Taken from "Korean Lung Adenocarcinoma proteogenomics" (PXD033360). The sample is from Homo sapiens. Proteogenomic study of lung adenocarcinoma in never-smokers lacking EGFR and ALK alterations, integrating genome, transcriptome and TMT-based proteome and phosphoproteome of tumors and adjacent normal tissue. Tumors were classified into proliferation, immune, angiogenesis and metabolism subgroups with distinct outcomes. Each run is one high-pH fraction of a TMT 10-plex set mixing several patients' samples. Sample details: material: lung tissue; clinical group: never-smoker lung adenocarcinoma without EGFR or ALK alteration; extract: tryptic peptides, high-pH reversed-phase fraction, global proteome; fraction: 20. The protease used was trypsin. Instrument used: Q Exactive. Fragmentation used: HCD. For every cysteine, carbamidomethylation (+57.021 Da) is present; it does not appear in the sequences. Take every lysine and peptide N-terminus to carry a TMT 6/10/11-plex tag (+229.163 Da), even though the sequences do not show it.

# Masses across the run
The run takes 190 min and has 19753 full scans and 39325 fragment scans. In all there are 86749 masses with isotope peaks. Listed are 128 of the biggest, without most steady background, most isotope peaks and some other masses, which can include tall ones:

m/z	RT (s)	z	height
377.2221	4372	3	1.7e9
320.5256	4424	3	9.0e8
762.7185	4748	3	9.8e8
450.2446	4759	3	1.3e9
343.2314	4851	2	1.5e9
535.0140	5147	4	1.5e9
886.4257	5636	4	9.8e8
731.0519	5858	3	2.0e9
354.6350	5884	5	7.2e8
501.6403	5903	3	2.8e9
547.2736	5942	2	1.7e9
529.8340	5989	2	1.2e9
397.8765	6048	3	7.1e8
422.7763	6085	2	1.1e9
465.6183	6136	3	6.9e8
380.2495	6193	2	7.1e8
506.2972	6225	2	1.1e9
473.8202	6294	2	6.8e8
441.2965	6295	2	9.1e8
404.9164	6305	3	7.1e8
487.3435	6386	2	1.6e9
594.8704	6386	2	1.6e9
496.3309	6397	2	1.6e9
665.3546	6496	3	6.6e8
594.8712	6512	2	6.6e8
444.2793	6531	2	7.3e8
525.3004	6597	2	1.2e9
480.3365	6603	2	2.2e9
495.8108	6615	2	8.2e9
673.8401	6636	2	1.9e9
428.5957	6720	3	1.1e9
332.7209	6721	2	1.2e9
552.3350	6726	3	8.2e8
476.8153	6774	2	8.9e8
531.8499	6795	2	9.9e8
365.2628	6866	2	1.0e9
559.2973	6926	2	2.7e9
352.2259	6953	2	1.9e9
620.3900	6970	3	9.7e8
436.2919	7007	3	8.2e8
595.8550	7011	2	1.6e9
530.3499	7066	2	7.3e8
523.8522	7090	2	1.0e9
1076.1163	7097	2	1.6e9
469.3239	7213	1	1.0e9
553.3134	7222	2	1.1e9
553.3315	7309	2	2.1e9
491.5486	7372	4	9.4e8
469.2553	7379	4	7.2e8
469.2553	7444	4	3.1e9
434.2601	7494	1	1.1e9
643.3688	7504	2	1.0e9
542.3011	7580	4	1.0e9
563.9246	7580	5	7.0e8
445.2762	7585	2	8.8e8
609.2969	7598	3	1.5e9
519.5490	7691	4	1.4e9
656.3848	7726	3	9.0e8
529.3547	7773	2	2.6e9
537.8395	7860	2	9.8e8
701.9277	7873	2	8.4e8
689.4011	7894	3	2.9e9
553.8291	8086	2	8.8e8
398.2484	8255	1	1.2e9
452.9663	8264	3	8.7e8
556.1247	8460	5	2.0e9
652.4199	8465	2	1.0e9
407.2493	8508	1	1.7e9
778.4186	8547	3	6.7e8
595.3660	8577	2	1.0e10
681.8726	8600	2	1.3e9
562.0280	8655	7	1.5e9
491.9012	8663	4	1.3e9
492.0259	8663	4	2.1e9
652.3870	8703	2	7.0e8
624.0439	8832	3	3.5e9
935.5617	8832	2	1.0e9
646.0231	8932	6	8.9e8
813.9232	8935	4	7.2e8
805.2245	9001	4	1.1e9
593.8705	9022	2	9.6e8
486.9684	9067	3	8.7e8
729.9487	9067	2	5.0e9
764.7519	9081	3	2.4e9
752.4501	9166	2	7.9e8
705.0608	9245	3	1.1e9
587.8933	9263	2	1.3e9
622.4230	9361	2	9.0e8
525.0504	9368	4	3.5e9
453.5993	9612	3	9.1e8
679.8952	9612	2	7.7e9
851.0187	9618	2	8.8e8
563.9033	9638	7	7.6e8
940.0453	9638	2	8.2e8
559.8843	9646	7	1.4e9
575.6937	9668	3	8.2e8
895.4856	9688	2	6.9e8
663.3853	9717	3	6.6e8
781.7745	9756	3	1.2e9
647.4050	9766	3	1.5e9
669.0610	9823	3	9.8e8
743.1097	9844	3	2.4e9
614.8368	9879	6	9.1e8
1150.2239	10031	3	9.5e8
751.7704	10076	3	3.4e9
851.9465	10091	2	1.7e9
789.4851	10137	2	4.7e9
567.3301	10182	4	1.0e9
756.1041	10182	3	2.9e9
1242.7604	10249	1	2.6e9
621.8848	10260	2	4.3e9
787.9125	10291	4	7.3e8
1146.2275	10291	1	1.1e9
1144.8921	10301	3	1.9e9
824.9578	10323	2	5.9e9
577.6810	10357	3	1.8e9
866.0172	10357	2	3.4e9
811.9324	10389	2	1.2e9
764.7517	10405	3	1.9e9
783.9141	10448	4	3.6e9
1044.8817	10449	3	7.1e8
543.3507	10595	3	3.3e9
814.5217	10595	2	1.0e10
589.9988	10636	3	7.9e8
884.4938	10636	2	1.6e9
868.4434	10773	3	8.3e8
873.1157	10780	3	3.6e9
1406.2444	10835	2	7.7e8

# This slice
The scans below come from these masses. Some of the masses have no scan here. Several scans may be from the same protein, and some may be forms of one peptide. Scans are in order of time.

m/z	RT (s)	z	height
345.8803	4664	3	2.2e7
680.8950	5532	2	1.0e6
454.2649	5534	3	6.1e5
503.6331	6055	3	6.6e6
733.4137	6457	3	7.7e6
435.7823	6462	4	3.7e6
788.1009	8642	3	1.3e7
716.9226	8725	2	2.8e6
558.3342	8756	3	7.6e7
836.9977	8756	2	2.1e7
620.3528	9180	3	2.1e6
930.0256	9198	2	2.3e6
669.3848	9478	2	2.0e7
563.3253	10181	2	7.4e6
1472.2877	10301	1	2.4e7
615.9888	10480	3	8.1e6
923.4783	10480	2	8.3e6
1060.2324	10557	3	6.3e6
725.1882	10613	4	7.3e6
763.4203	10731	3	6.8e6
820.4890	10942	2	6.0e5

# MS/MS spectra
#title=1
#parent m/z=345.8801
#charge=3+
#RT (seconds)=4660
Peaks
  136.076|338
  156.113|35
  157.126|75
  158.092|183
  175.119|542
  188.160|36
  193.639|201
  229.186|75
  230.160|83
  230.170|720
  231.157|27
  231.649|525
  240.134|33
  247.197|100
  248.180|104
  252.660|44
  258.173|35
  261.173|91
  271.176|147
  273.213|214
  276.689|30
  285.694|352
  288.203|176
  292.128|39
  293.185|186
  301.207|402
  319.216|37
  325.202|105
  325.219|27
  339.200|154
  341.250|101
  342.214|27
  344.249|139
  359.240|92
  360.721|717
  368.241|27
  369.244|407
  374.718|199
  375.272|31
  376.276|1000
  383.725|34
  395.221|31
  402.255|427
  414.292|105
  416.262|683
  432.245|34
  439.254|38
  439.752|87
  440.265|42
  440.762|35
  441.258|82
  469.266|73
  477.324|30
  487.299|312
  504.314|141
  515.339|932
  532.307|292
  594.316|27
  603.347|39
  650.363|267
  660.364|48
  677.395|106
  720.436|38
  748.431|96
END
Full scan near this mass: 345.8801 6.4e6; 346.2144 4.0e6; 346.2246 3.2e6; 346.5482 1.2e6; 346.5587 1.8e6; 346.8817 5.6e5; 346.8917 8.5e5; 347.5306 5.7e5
Sequence: RYAGALR
How sure: near certain
Annotation:
imm. Y 136.076
y1-17 158.092
y1 175.119
b1^2+ 193.639
intact tag 230.170
y2-17 271.176
y2 288.203
internal YAG 292.128
b4^2+ 339.200
y3-17 342.214
y3 359.240
b5^2+ 374.718
y4 416.262
y5 487.299
b2-17 532.307
b3-17 603.347
y6 650.363
b4-17 660.364
b4 677.395
a5 720.436
b5 748.431

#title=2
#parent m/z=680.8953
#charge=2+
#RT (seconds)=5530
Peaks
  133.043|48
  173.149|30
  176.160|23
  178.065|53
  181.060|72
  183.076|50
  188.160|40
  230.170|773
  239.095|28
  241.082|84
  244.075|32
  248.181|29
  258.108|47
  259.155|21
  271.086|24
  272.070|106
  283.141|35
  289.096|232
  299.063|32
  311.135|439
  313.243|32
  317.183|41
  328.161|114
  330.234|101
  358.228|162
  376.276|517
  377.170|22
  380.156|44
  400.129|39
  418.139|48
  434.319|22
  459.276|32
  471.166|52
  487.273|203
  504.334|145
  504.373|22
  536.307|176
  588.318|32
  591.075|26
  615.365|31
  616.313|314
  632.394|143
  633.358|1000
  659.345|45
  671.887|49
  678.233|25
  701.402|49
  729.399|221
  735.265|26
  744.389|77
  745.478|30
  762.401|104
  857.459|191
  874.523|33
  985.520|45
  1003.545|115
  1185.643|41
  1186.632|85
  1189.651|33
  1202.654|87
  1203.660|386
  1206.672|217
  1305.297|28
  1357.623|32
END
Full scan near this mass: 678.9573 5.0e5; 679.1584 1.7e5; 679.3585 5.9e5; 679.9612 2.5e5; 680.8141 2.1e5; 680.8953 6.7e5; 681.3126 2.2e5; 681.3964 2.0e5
Sequence: QEEIQQK
How sure: near certain
Annotation:
intact tag 230.170
a1 330.234
b1 358.228
y1 376.276
a2 459.276
b2 487.273
y2 504.334
a3 588.318
y3-17 615.365
b3 616.313
y3 632.394
parent-18^2+ 671.887
a4 701.402
b4 729.399
y4 745.478
b5 857.459
y5 874.523
b6 985.520

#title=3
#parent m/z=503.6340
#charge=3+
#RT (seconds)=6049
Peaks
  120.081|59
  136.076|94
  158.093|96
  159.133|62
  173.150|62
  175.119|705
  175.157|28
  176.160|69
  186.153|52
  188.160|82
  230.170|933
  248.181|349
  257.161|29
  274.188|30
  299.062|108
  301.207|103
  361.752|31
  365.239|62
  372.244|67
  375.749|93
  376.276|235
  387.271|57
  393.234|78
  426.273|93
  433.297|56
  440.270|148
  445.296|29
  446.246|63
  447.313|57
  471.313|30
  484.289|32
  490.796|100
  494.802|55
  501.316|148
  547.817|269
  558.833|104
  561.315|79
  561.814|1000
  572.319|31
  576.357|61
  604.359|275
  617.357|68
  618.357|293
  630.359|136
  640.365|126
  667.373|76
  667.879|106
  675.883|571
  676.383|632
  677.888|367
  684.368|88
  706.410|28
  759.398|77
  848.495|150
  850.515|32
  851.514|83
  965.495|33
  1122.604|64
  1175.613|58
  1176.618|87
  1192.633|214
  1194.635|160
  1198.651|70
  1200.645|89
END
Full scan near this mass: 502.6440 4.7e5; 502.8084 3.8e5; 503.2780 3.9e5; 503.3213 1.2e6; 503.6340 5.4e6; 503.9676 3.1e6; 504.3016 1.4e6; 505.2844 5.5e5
Sequence: YKEENLVR
How sure: near certain
Annotation:
imm. Y 136.076
y1-17 158.093
y1 175.119
intact tag 230.170
y2-17 257.161
y2 274.188
a1 365.239
b2^2+ 375.749
y3 387.271
b1 393.234
b3^2+ 440.270
y4-17 484.289
y4 501.316
y7^2+ 558.833
b5^2+ 561.814
b6^2+ 618.357
y5 630.359
y6 759.398

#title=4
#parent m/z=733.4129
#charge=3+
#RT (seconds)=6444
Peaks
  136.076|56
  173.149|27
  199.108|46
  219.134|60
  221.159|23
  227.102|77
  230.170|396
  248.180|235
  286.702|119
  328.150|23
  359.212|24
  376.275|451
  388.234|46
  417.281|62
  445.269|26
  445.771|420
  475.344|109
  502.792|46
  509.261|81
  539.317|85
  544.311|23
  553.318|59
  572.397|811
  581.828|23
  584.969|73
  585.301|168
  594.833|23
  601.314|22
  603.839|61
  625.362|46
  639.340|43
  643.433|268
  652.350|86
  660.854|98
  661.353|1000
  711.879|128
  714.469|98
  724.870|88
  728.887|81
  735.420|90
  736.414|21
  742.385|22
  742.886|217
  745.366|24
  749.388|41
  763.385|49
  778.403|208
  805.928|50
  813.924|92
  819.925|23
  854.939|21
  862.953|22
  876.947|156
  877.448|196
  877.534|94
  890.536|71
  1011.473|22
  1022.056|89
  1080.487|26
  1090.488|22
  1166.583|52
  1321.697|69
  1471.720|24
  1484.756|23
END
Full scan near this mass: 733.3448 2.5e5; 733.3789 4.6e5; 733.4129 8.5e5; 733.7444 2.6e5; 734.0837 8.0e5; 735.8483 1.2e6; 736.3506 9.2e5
Sequence: SKTDGGTTDYAAPVK
How sure: near certain
Annotation:
imm. Y 136.076
intact tag 230.170
y3^2+ 286.702
y1 376.275
b4^2+ 445.771
y2 475.344
b6^2+ 502.792
b7-18^2+ 544.311
b7^2+ 553.318
y3 572.397
b8-18^2+ 594.833
b8^2+ 603.839
y4 643.433
b9-18^2+ 652.350
b9^2+ 661.353
y5 714.469
b10^2+ 742.886
b11^2+ 778.403
b12^2+ 813.924
y6 877.534
b4 890.536
b9 1321.697
b10 1484.756

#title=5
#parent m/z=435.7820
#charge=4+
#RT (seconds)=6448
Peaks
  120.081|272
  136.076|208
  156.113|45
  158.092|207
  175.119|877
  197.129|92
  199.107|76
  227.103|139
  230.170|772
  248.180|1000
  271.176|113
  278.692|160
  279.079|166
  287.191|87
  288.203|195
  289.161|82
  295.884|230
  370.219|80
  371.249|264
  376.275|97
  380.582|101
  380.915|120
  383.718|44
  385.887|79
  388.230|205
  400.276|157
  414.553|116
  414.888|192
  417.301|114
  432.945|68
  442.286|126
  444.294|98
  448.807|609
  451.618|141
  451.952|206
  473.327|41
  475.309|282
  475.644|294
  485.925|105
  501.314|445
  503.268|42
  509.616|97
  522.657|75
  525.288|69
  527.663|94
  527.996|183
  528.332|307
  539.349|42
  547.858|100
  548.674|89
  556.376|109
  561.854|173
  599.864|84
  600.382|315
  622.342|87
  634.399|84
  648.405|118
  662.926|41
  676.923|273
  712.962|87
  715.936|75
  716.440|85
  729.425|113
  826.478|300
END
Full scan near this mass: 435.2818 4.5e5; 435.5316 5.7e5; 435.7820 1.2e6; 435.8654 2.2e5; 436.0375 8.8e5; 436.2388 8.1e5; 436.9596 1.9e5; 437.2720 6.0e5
Sequence: GLRKPEVGGVIR selected as M+1
How sure: near certain
Annotation:
y1-17 158.092
y1 175.119
intact tag 230.170
y2-17 271.176
b3^2+ 278.692
b1 287.191
y2 288.203
b6^3+ 380.582
b6^3+ iso1 380.915
b2 400.276
y4 444.294
b4-17^2+ 448.807
b9^3+ 451.618
b9^3+ iso1 451.952
y5 501.314
b3-17 539.349
b3 556.376
b6-17^2+ 561.854
y6 600.382
b9^2+ 676.923
y7 729.425
y8 826.478

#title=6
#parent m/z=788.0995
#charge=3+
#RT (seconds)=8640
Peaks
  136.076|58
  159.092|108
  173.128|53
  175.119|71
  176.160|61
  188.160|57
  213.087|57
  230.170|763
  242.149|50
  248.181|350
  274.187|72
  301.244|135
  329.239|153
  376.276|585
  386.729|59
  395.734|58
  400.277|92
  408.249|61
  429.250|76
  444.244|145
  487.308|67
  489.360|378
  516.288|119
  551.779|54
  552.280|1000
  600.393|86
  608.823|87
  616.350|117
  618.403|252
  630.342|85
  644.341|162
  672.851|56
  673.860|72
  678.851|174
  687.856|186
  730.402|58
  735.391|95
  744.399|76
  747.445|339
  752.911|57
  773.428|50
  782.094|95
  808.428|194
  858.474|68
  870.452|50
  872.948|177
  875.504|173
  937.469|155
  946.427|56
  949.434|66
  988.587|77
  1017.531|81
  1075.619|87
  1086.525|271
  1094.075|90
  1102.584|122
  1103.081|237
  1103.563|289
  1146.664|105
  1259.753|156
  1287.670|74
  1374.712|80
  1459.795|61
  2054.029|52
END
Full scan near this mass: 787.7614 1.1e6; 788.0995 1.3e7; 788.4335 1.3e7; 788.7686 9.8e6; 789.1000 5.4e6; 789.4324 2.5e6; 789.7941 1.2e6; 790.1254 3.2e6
Sequence: VASERDTDIASLQEELK
How sure: near certain
Annotation:
intact tag 230.170
internal LQ 242.149
a1 301.244
b1 329.239
y1 376.276
b5^2+ 386.729
b2 400.277
y5-18^2+ 429.250
b6^2+ 444.244
b3 487.308
y2 489.360
b8^2+ 552.280
y3-18 600.393
b9^2+ 608.823
b4 616.350
y3 618.403
b10^2+ 644.341
b11-18^2+ 678.851
b11^2+ 687.856
b12-18^2+ 735.391
b12^2+ 744.399
y4 747.445
parent-18^3+ 782.094
b13^2+ 808.428
y5-17 858.474
b6-17 870.452
b14^2+ 872.948
y5 875.504
b15^2+ 937.469
y6 988.587
y16^2+ 1017.531
y7 1075.619
b8-17 1086.525
b8 1103.563
y8 1146.664
b10 1287.670
b11 1374.712

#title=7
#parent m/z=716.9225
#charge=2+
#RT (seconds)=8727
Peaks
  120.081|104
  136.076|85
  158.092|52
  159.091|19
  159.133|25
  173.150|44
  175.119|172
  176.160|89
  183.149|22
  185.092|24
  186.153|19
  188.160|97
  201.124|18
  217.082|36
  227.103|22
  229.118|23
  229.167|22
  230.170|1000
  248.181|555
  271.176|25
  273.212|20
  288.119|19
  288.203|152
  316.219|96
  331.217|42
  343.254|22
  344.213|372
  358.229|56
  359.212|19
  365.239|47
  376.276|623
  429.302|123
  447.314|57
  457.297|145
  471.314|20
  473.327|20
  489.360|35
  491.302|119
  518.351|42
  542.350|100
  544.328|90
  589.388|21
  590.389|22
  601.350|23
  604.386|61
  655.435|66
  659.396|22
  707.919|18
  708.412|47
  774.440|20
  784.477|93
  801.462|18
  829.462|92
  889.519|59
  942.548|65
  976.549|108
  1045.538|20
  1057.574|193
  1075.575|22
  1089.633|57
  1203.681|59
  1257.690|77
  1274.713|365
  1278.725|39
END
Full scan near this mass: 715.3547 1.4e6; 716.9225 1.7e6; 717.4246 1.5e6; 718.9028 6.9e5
Sequence: NLSGDLLDK
How sure: near certain
Annotation:
intact tag 230.170
a1 316.219
b1 344.213
y1 376.276
a2 429.302
b2 457.297
y2 491.302
b3 544.328
b4 601.350
y3 604.386
parent-18^2+ 707.919
parent-17^2+ 708.412
a6 801.462
b6 829.462
y6 889.519
b7 942.548
y7 976.549
b8 1057.574
y8 1089.633

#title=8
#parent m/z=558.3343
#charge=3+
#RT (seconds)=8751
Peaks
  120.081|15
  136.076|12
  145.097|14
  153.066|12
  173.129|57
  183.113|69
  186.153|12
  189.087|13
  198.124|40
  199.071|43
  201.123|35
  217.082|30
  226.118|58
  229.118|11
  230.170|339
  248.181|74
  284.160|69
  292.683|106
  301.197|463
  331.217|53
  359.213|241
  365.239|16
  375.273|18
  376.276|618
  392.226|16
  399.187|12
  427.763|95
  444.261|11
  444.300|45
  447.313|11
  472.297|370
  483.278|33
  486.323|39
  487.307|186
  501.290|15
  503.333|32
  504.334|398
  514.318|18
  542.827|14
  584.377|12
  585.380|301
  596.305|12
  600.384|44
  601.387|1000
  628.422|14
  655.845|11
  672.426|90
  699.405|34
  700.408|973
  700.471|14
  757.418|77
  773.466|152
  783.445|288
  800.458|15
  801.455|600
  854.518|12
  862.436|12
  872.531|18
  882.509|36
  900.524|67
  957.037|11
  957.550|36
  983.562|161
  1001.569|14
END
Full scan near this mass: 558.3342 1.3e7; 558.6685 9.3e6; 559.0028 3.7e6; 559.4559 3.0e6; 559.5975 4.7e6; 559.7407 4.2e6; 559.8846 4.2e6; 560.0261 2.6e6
Sequence: ELLDTVTAPQK
How sure: near certain
Annotation:
internal TV-28 173.129
internal TV-18 183.113
internal DT-28 189.087
internal PQ-28 198.124
internal DT-18 199.071
internal TV 201.123
internal DT 217.082
internal PQ 226.118
internal LD 229.118
intact tag 230.170
y3-17^2+ 292.683
y3^2+ 301.197
a1 331.217
b1 359.213
y1 376.276
a2 444.300
b2 472.297
y2-18 486.323
y2 504.334
b3 585.380
y3 601.387
y4 672.426
b4 700.408
y5 773.466
b5-18 783.445
b5 801.455
a6 872.531
b6-18 882.509
b6 900.524
b7-18 983.562
b7 1001.569

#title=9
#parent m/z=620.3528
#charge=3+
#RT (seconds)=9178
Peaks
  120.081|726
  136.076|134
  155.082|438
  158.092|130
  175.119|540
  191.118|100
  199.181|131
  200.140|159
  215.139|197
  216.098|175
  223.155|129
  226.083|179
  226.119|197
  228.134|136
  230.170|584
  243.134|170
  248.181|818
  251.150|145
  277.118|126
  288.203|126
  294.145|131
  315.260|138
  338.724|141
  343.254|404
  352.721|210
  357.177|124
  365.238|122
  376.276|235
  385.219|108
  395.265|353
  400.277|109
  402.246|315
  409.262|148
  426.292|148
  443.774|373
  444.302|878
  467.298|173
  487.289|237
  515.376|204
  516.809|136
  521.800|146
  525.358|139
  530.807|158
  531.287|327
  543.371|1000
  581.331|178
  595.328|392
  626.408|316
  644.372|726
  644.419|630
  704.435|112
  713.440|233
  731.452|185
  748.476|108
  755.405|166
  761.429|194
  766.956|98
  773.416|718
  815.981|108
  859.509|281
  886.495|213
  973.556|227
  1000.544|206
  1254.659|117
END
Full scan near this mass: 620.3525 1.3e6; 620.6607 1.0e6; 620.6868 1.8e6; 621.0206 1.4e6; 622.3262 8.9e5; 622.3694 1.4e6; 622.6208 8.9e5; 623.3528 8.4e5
Sequence: LTVTSQNLQ(deam)LENLR
How sure: near certain
Annotation:
y1-17 158.092
y1 175.119
internal NL-28 200.140
internal LQ(deam)-28 215.139
internal SQ 216.098
internal NL 228.134
intact tag 230.170
internal LQ(deam) 243.134
y2 288.203
a1 315.260
b1 343.254
internal NLQ(deam) 357.177
y3-17 385.219
y3 402.246
b2-18 426.292
b2 444.302
a3 515.376
b3-18 525.358
y4 531.287
b3 543.371
b4-18 626.408
y5 644.372
b4 644.419
b5-18 713.440
b5 731.452
y6-18 755.405
y6 773.416
b6 859.509
y7 886.495
b7 973.556
y8 1000.544

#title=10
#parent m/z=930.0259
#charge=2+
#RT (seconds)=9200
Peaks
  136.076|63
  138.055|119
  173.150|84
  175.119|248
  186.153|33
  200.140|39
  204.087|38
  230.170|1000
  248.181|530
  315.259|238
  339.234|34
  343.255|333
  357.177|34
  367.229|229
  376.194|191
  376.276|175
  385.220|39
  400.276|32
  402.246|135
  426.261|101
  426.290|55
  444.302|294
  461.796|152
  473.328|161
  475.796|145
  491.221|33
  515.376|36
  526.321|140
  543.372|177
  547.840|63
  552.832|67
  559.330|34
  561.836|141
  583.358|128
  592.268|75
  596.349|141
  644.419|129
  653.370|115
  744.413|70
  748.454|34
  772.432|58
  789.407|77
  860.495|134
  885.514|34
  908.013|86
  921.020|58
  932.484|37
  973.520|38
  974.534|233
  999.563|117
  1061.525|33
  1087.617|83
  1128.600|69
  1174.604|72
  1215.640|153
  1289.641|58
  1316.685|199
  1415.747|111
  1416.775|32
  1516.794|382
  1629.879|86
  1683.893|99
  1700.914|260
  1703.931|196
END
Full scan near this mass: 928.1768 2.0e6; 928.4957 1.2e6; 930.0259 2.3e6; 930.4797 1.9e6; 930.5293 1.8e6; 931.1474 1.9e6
Same neutral mass as scan 9, at another charge and at about the same time. A modification may sit on another residue here, which would move the fragments between the two sites. Shared peaks include that scan's b1, b2, b3, b4, y1 and y3.
Sequence: LTVTSQ(deam)NLQLENLR
How sure: near certain
Annotation:
y1 175.119
intact tag 230.170
a1 315.259
b1 343.255
internal Q(deam)NL 357.177
y3-17 385.220
y3 402.246
b2-18 426.290
b2 444.302
a3 515.376
b3 543.372
b4 644.419
y6 772.432
b6 860.495
y7 885.514
parent-18^2+ 921.020
b7 974.534
y8 999.563
b8 1087.617
y9 1128.600
y10 1215.640
y11 1316.685
y12 1415.747
y13 1516.794

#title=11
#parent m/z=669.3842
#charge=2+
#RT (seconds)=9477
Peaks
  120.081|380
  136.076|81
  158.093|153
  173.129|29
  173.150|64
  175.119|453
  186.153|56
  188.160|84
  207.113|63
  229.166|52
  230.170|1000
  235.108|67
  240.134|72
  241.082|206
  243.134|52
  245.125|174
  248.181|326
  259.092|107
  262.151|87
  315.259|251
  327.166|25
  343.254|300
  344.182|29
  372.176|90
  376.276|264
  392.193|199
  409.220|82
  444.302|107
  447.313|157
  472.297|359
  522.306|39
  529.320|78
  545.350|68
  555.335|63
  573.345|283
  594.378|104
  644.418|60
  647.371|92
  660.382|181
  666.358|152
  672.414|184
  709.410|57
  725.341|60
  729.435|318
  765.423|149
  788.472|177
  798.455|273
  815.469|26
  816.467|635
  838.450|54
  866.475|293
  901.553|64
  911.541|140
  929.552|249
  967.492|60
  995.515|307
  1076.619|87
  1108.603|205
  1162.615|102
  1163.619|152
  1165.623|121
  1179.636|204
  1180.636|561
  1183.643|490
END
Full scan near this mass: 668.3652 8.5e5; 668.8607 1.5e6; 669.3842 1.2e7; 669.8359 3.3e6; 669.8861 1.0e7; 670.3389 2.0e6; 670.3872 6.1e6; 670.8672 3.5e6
Sequence: LETVGSIFSR
How sure: near certain
Annotation:
imm. F 120.081
y1-17 158.093
y1 175.119
internal FS-28 207.113
intact tag 230.170
internal FS 235.108
y2-17 245.125
y2 262.151
a1 315.259
b1 343.254
y3-17 392.193
y3 409.220
a2 444.302
b2 472.297
y4 522.306
a3 545.350
b3-18 555.335
b3 573.345
a4 644.418
parent-18^2+ 660.382
y6 666.358
b4 672.414
b5 729.435
y7 765.423
a6 788.472
b6-18 798.455
b6 816.467
y8 866.475
a7 901.553
b7-18 911.541
b7 929.552
y9 995.515
b8 1076.619

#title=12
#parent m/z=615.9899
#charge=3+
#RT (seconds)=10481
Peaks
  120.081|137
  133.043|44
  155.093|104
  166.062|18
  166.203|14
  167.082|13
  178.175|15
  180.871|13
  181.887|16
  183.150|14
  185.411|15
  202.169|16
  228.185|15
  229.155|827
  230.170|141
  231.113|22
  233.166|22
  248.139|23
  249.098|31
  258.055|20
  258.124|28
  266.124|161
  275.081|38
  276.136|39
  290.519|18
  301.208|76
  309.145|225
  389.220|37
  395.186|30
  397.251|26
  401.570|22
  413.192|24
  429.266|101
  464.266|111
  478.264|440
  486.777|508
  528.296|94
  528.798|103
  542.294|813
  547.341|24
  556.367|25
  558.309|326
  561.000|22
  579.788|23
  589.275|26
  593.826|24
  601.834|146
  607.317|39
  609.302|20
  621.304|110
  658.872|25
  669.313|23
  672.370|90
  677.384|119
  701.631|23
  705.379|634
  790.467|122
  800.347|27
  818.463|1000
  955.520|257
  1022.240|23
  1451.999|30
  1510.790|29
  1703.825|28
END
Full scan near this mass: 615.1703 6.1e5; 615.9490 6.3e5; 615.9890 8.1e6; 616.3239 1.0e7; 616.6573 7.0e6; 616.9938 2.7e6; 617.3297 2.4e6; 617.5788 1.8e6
Sequence: AQEFIHQFLCNPL
How sure: near certain
Annotation:
imm. F 120.081
imm. C(cam) 133.043
y2 229.155
intact tag 230.170
internal QF-28 248.139
internal HQ 266.124
internal CN 275.081
internal QF 276.136
b1 301.208
internal QFL 389.220
internal HQF 413.192
b2 429.266
b6^2+ 478.264
b7^2+ 542.294
b3 558.309
b8-17^2+ 607.317
b9^2+ 672.370
a4 677.384
b4 705.379
a5 790.467
b5 818.463
b6 955.520

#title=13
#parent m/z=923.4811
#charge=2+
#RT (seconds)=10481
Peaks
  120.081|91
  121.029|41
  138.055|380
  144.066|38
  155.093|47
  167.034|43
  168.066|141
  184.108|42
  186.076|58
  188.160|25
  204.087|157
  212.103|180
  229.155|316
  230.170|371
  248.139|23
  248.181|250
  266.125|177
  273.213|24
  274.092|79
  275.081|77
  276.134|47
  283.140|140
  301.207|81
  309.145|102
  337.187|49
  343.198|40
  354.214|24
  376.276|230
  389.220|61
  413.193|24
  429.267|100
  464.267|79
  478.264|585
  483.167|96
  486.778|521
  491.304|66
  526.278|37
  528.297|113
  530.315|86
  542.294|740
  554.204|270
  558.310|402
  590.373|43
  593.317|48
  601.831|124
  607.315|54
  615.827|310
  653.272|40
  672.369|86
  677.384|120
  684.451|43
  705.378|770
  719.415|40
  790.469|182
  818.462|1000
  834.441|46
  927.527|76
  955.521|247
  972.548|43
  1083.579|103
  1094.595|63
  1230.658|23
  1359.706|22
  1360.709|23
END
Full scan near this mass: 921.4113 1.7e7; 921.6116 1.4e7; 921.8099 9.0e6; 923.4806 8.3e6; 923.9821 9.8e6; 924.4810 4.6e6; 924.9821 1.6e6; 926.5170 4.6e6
The same neutral mass as scan 12, at another charge and at about the same time. Recurring here: that scan's b3, b4, b5, b6, b6^2+, b7^2+, b9^2+ and y2.
Sequence: AQEFIHQFLCNPL
How sure: near certain
Annotation:
imm. F 120.081
internal NP-28 184.108
internal NP 212.103
y2 229.155
intact tag 230.170
internal QF-28 248.139
internal HQ 266.125
a1 273.213
internal CN 275.081
internal QF 276.134
b1 301.207
y3 343.198
internal QFL 389.220
internal HQF 413.193
b2 429.267
b6^2+ 478.264
internal FIHQ 526.278
a3 530.315
b7^2+ 542.294
b3 558.310
b8-17^2+ 607.315
b8^2+ 615.827
b9^2+ 672.369
a4 677.384
b4 705.378
a5 790.469
b5 818.462
a6 927.527
b6 955.521
b7 1083.579
b8 1230.658

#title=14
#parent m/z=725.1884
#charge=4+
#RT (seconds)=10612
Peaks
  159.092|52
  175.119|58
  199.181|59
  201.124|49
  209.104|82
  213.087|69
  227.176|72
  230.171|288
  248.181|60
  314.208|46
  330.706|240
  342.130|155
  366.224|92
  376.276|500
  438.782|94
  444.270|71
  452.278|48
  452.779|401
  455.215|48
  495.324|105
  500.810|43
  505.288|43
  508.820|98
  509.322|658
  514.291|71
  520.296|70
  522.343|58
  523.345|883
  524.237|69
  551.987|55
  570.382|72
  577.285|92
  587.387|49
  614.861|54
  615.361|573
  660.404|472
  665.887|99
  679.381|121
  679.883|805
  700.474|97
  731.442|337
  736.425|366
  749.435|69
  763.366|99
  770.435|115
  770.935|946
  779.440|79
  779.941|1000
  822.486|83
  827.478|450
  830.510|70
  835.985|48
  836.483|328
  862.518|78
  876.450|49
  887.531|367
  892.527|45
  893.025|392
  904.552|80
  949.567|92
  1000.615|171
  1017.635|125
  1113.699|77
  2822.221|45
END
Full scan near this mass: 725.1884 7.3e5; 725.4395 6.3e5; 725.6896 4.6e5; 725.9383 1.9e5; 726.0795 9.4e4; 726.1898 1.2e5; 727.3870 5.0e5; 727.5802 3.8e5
Sequence: STKEIPDEISILLLGVAHFK
How sure: near certain
Annotation:
internal IL-28 199.181
internal IS 201.124
internal AH 209.104
internal PD 213.087
internal IL 227.176
intact tag 230.171
internal ISI 314.208
y3^2+ 330.706
internal PDE 342.130
y4^2+ 366.224
y1 376.276
y6^2+ 444.270
b4^2+ 452.779
internal EIPD 455.215
y7^2+ 500.810
b5^2+ 509.322
y2 523.345
b7^2+ 615.361
y3 660.404
b8^2+ 679.883
y4 731.442
b9^2+ 736.425
b10-18^2+ 770.935
b10^2+ 779.941
b11-18^2+ 827.478
y5 830.510
b11^2+ 836.483
y6 887.531
y14^2+ 892.527
b12^2+ 893.025
b4 904.552
b13^2+ 949.567
y7 1000.615
b5 1017.635
y8 1113.699

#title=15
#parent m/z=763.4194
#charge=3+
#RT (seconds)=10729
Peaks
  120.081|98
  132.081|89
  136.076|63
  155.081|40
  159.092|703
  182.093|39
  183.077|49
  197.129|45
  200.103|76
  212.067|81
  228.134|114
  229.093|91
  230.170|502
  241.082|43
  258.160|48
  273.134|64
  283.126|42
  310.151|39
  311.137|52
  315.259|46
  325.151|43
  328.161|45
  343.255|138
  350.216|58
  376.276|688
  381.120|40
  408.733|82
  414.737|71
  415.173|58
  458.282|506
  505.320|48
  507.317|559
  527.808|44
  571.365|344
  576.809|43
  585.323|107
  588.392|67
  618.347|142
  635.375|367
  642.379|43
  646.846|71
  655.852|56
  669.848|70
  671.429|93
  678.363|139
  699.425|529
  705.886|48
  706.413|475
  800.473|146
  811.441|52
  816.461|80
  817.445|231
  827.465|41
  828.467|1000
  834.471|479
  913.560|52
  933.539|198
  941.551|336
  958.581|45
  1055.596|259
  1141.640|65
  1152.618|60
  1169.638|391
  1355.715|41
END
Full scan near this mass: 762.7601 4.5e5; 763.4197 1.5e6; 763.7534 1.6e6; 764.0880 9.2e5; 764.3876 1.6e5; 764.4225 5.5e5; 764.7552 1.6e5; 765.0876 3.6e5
Sequence: LDLQEINNWVQAQMK
How sure: near certain
Annotation:
imm. W 159.092
internal QA 200.103
internal IN 228.134
internal NN 229.093
intact tag 230.170
a1 315.259
internal QAQ 328.161
b1 343.255
y1 376.276
internal NNW 415.173
b2 458.282
y2 507.317
b3 571.365
y3-17 618.347
y3 635.375
a4 671.429
b4 699.425
y4 706.413
a5 800.473
b5-17 811.441
y5-17 817.445
b5 828.467
y5 834.471
a6 913.560
y6 933.539
b6 941.551
b7 1055.596
a8 1141.640
b8-17 1152.618
b8 1169.638
b9 1355.715

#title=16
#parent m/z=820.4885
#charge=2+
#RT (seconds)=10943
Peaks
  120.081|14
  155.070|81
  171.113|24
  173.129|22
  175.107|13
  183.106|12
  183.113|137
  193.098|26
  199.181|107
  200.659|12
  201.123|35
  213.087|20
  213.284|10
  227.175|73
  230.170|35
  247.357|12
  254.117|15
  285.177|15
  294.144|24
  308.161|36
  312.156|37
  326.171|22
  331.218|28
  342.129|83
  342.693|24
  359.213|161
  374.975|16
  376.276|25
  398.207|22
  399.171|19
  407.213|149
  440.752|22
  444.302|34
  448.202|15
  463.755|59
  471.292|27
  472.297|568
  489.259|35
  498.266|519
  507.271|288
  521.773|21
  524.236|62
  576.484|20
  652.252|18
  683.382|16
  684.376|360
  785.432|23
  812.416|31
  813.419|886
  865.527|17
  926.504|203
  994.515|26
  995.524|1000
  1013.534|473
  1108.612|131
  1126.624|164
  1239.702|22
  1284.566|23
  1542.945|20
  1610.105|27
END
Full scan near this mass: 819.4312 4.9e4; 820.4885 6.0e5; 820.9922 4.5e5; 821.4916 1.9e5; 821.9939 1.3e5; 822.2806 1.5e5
Sequence: EIPDEISILLLGV
How sure: near certain
Annotation:
internal LG 171.113
internal IS-28 173.129
y2 175.107
internal IS-18 183.113
internal IL-28 199.181
internal IS 201.123
internal PD 213.087
internal IL 227.175
intact tag 230.170
internal IPD 326.171
a1 331.218
internal PDE 342.129
b1 359.213
a2 444.302
b2 472.297
b4 684.376
b5 813.419
b6 926.504
b7-18 995.524
b7 1013.534
b8-18 1108.612
b8 1126.624
b9 1239.702

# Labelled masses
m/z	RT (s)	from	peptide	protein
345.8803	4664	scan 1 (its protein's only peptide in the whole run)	RYAGALR	USP14 (rests on one peptide)
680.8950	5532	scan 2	QEEIQQK	SLMAP
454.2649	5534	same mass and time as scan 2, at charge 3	QEEIQQK	SLMAP
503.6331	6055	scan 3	YKEENLVR	TMEM63A
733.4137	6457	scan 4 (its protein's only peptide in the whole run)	SKTDGGTTDYAAPVK	IGHV3-15 (rests on one peptide)
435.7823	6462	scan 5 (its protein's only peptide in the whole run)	GLRKPEVGGVIR selected as M+1	MRPL11 (rests on one peptide)
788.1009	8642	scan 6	VASERDTDIASLQEELK	SLMAP
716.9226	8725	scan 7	NLSGDLLDK	TMEM63A
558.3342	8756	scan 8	ELLDTVTAPQK	SERPINF1
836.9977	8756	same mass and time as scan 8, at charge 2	ELLDTVTAPQK	SERPINF1
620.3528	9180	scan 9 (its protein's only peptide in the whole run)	LTVTSQNLQ(deam)LENLR	CD74 (rests on one peptide)
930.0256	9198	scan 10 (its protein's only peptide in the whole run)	LTVTSQ(deam)NLQLENLR	CD74 (rests on one peptide)
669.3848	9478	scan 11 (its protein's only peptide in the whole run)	LETVGSIFSR	MRPS23 (rests on one peptide)
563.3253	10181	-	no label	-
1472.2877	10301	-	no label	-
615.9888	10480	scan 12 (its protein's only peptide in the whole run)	AQEFIHQFLCNPL	INPP5B (rests on one peptide)
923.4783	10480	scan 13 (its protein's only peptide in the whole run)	AQEFIHQFLCNPL	INPP5B (rests on one peptide)
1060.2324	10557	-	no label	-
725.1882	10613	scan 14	STKEIPDEISILLLGVAHFK	SERPINF1
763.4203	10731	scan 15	LDLQEINNWVQAQMK	SERPINF1
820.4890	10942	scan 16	EIPDEISILLLGV	SERPINF1

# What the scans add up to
- Scans 2 and 6: 2 peptides of Sarcolemmal membrane-associated protein (SLMAP, Q14BN4). These scans cover residues 328-334 and 594-610 of its 828 residues.
- Scans 3 and 7: 2 peptides of Mechanosensitive cation channel TMEM63A (TMEM63A, O94886). These scans cover residues 165-173 and 220-227 of its 807 residues.
- Scans 8, 14, 15 and 16: 4 peptides of Pigment epithelium-derived factor (SERPINF1, P36955). These scans cover residues 124-134, 175-189 and 195-214 of its 418 residues.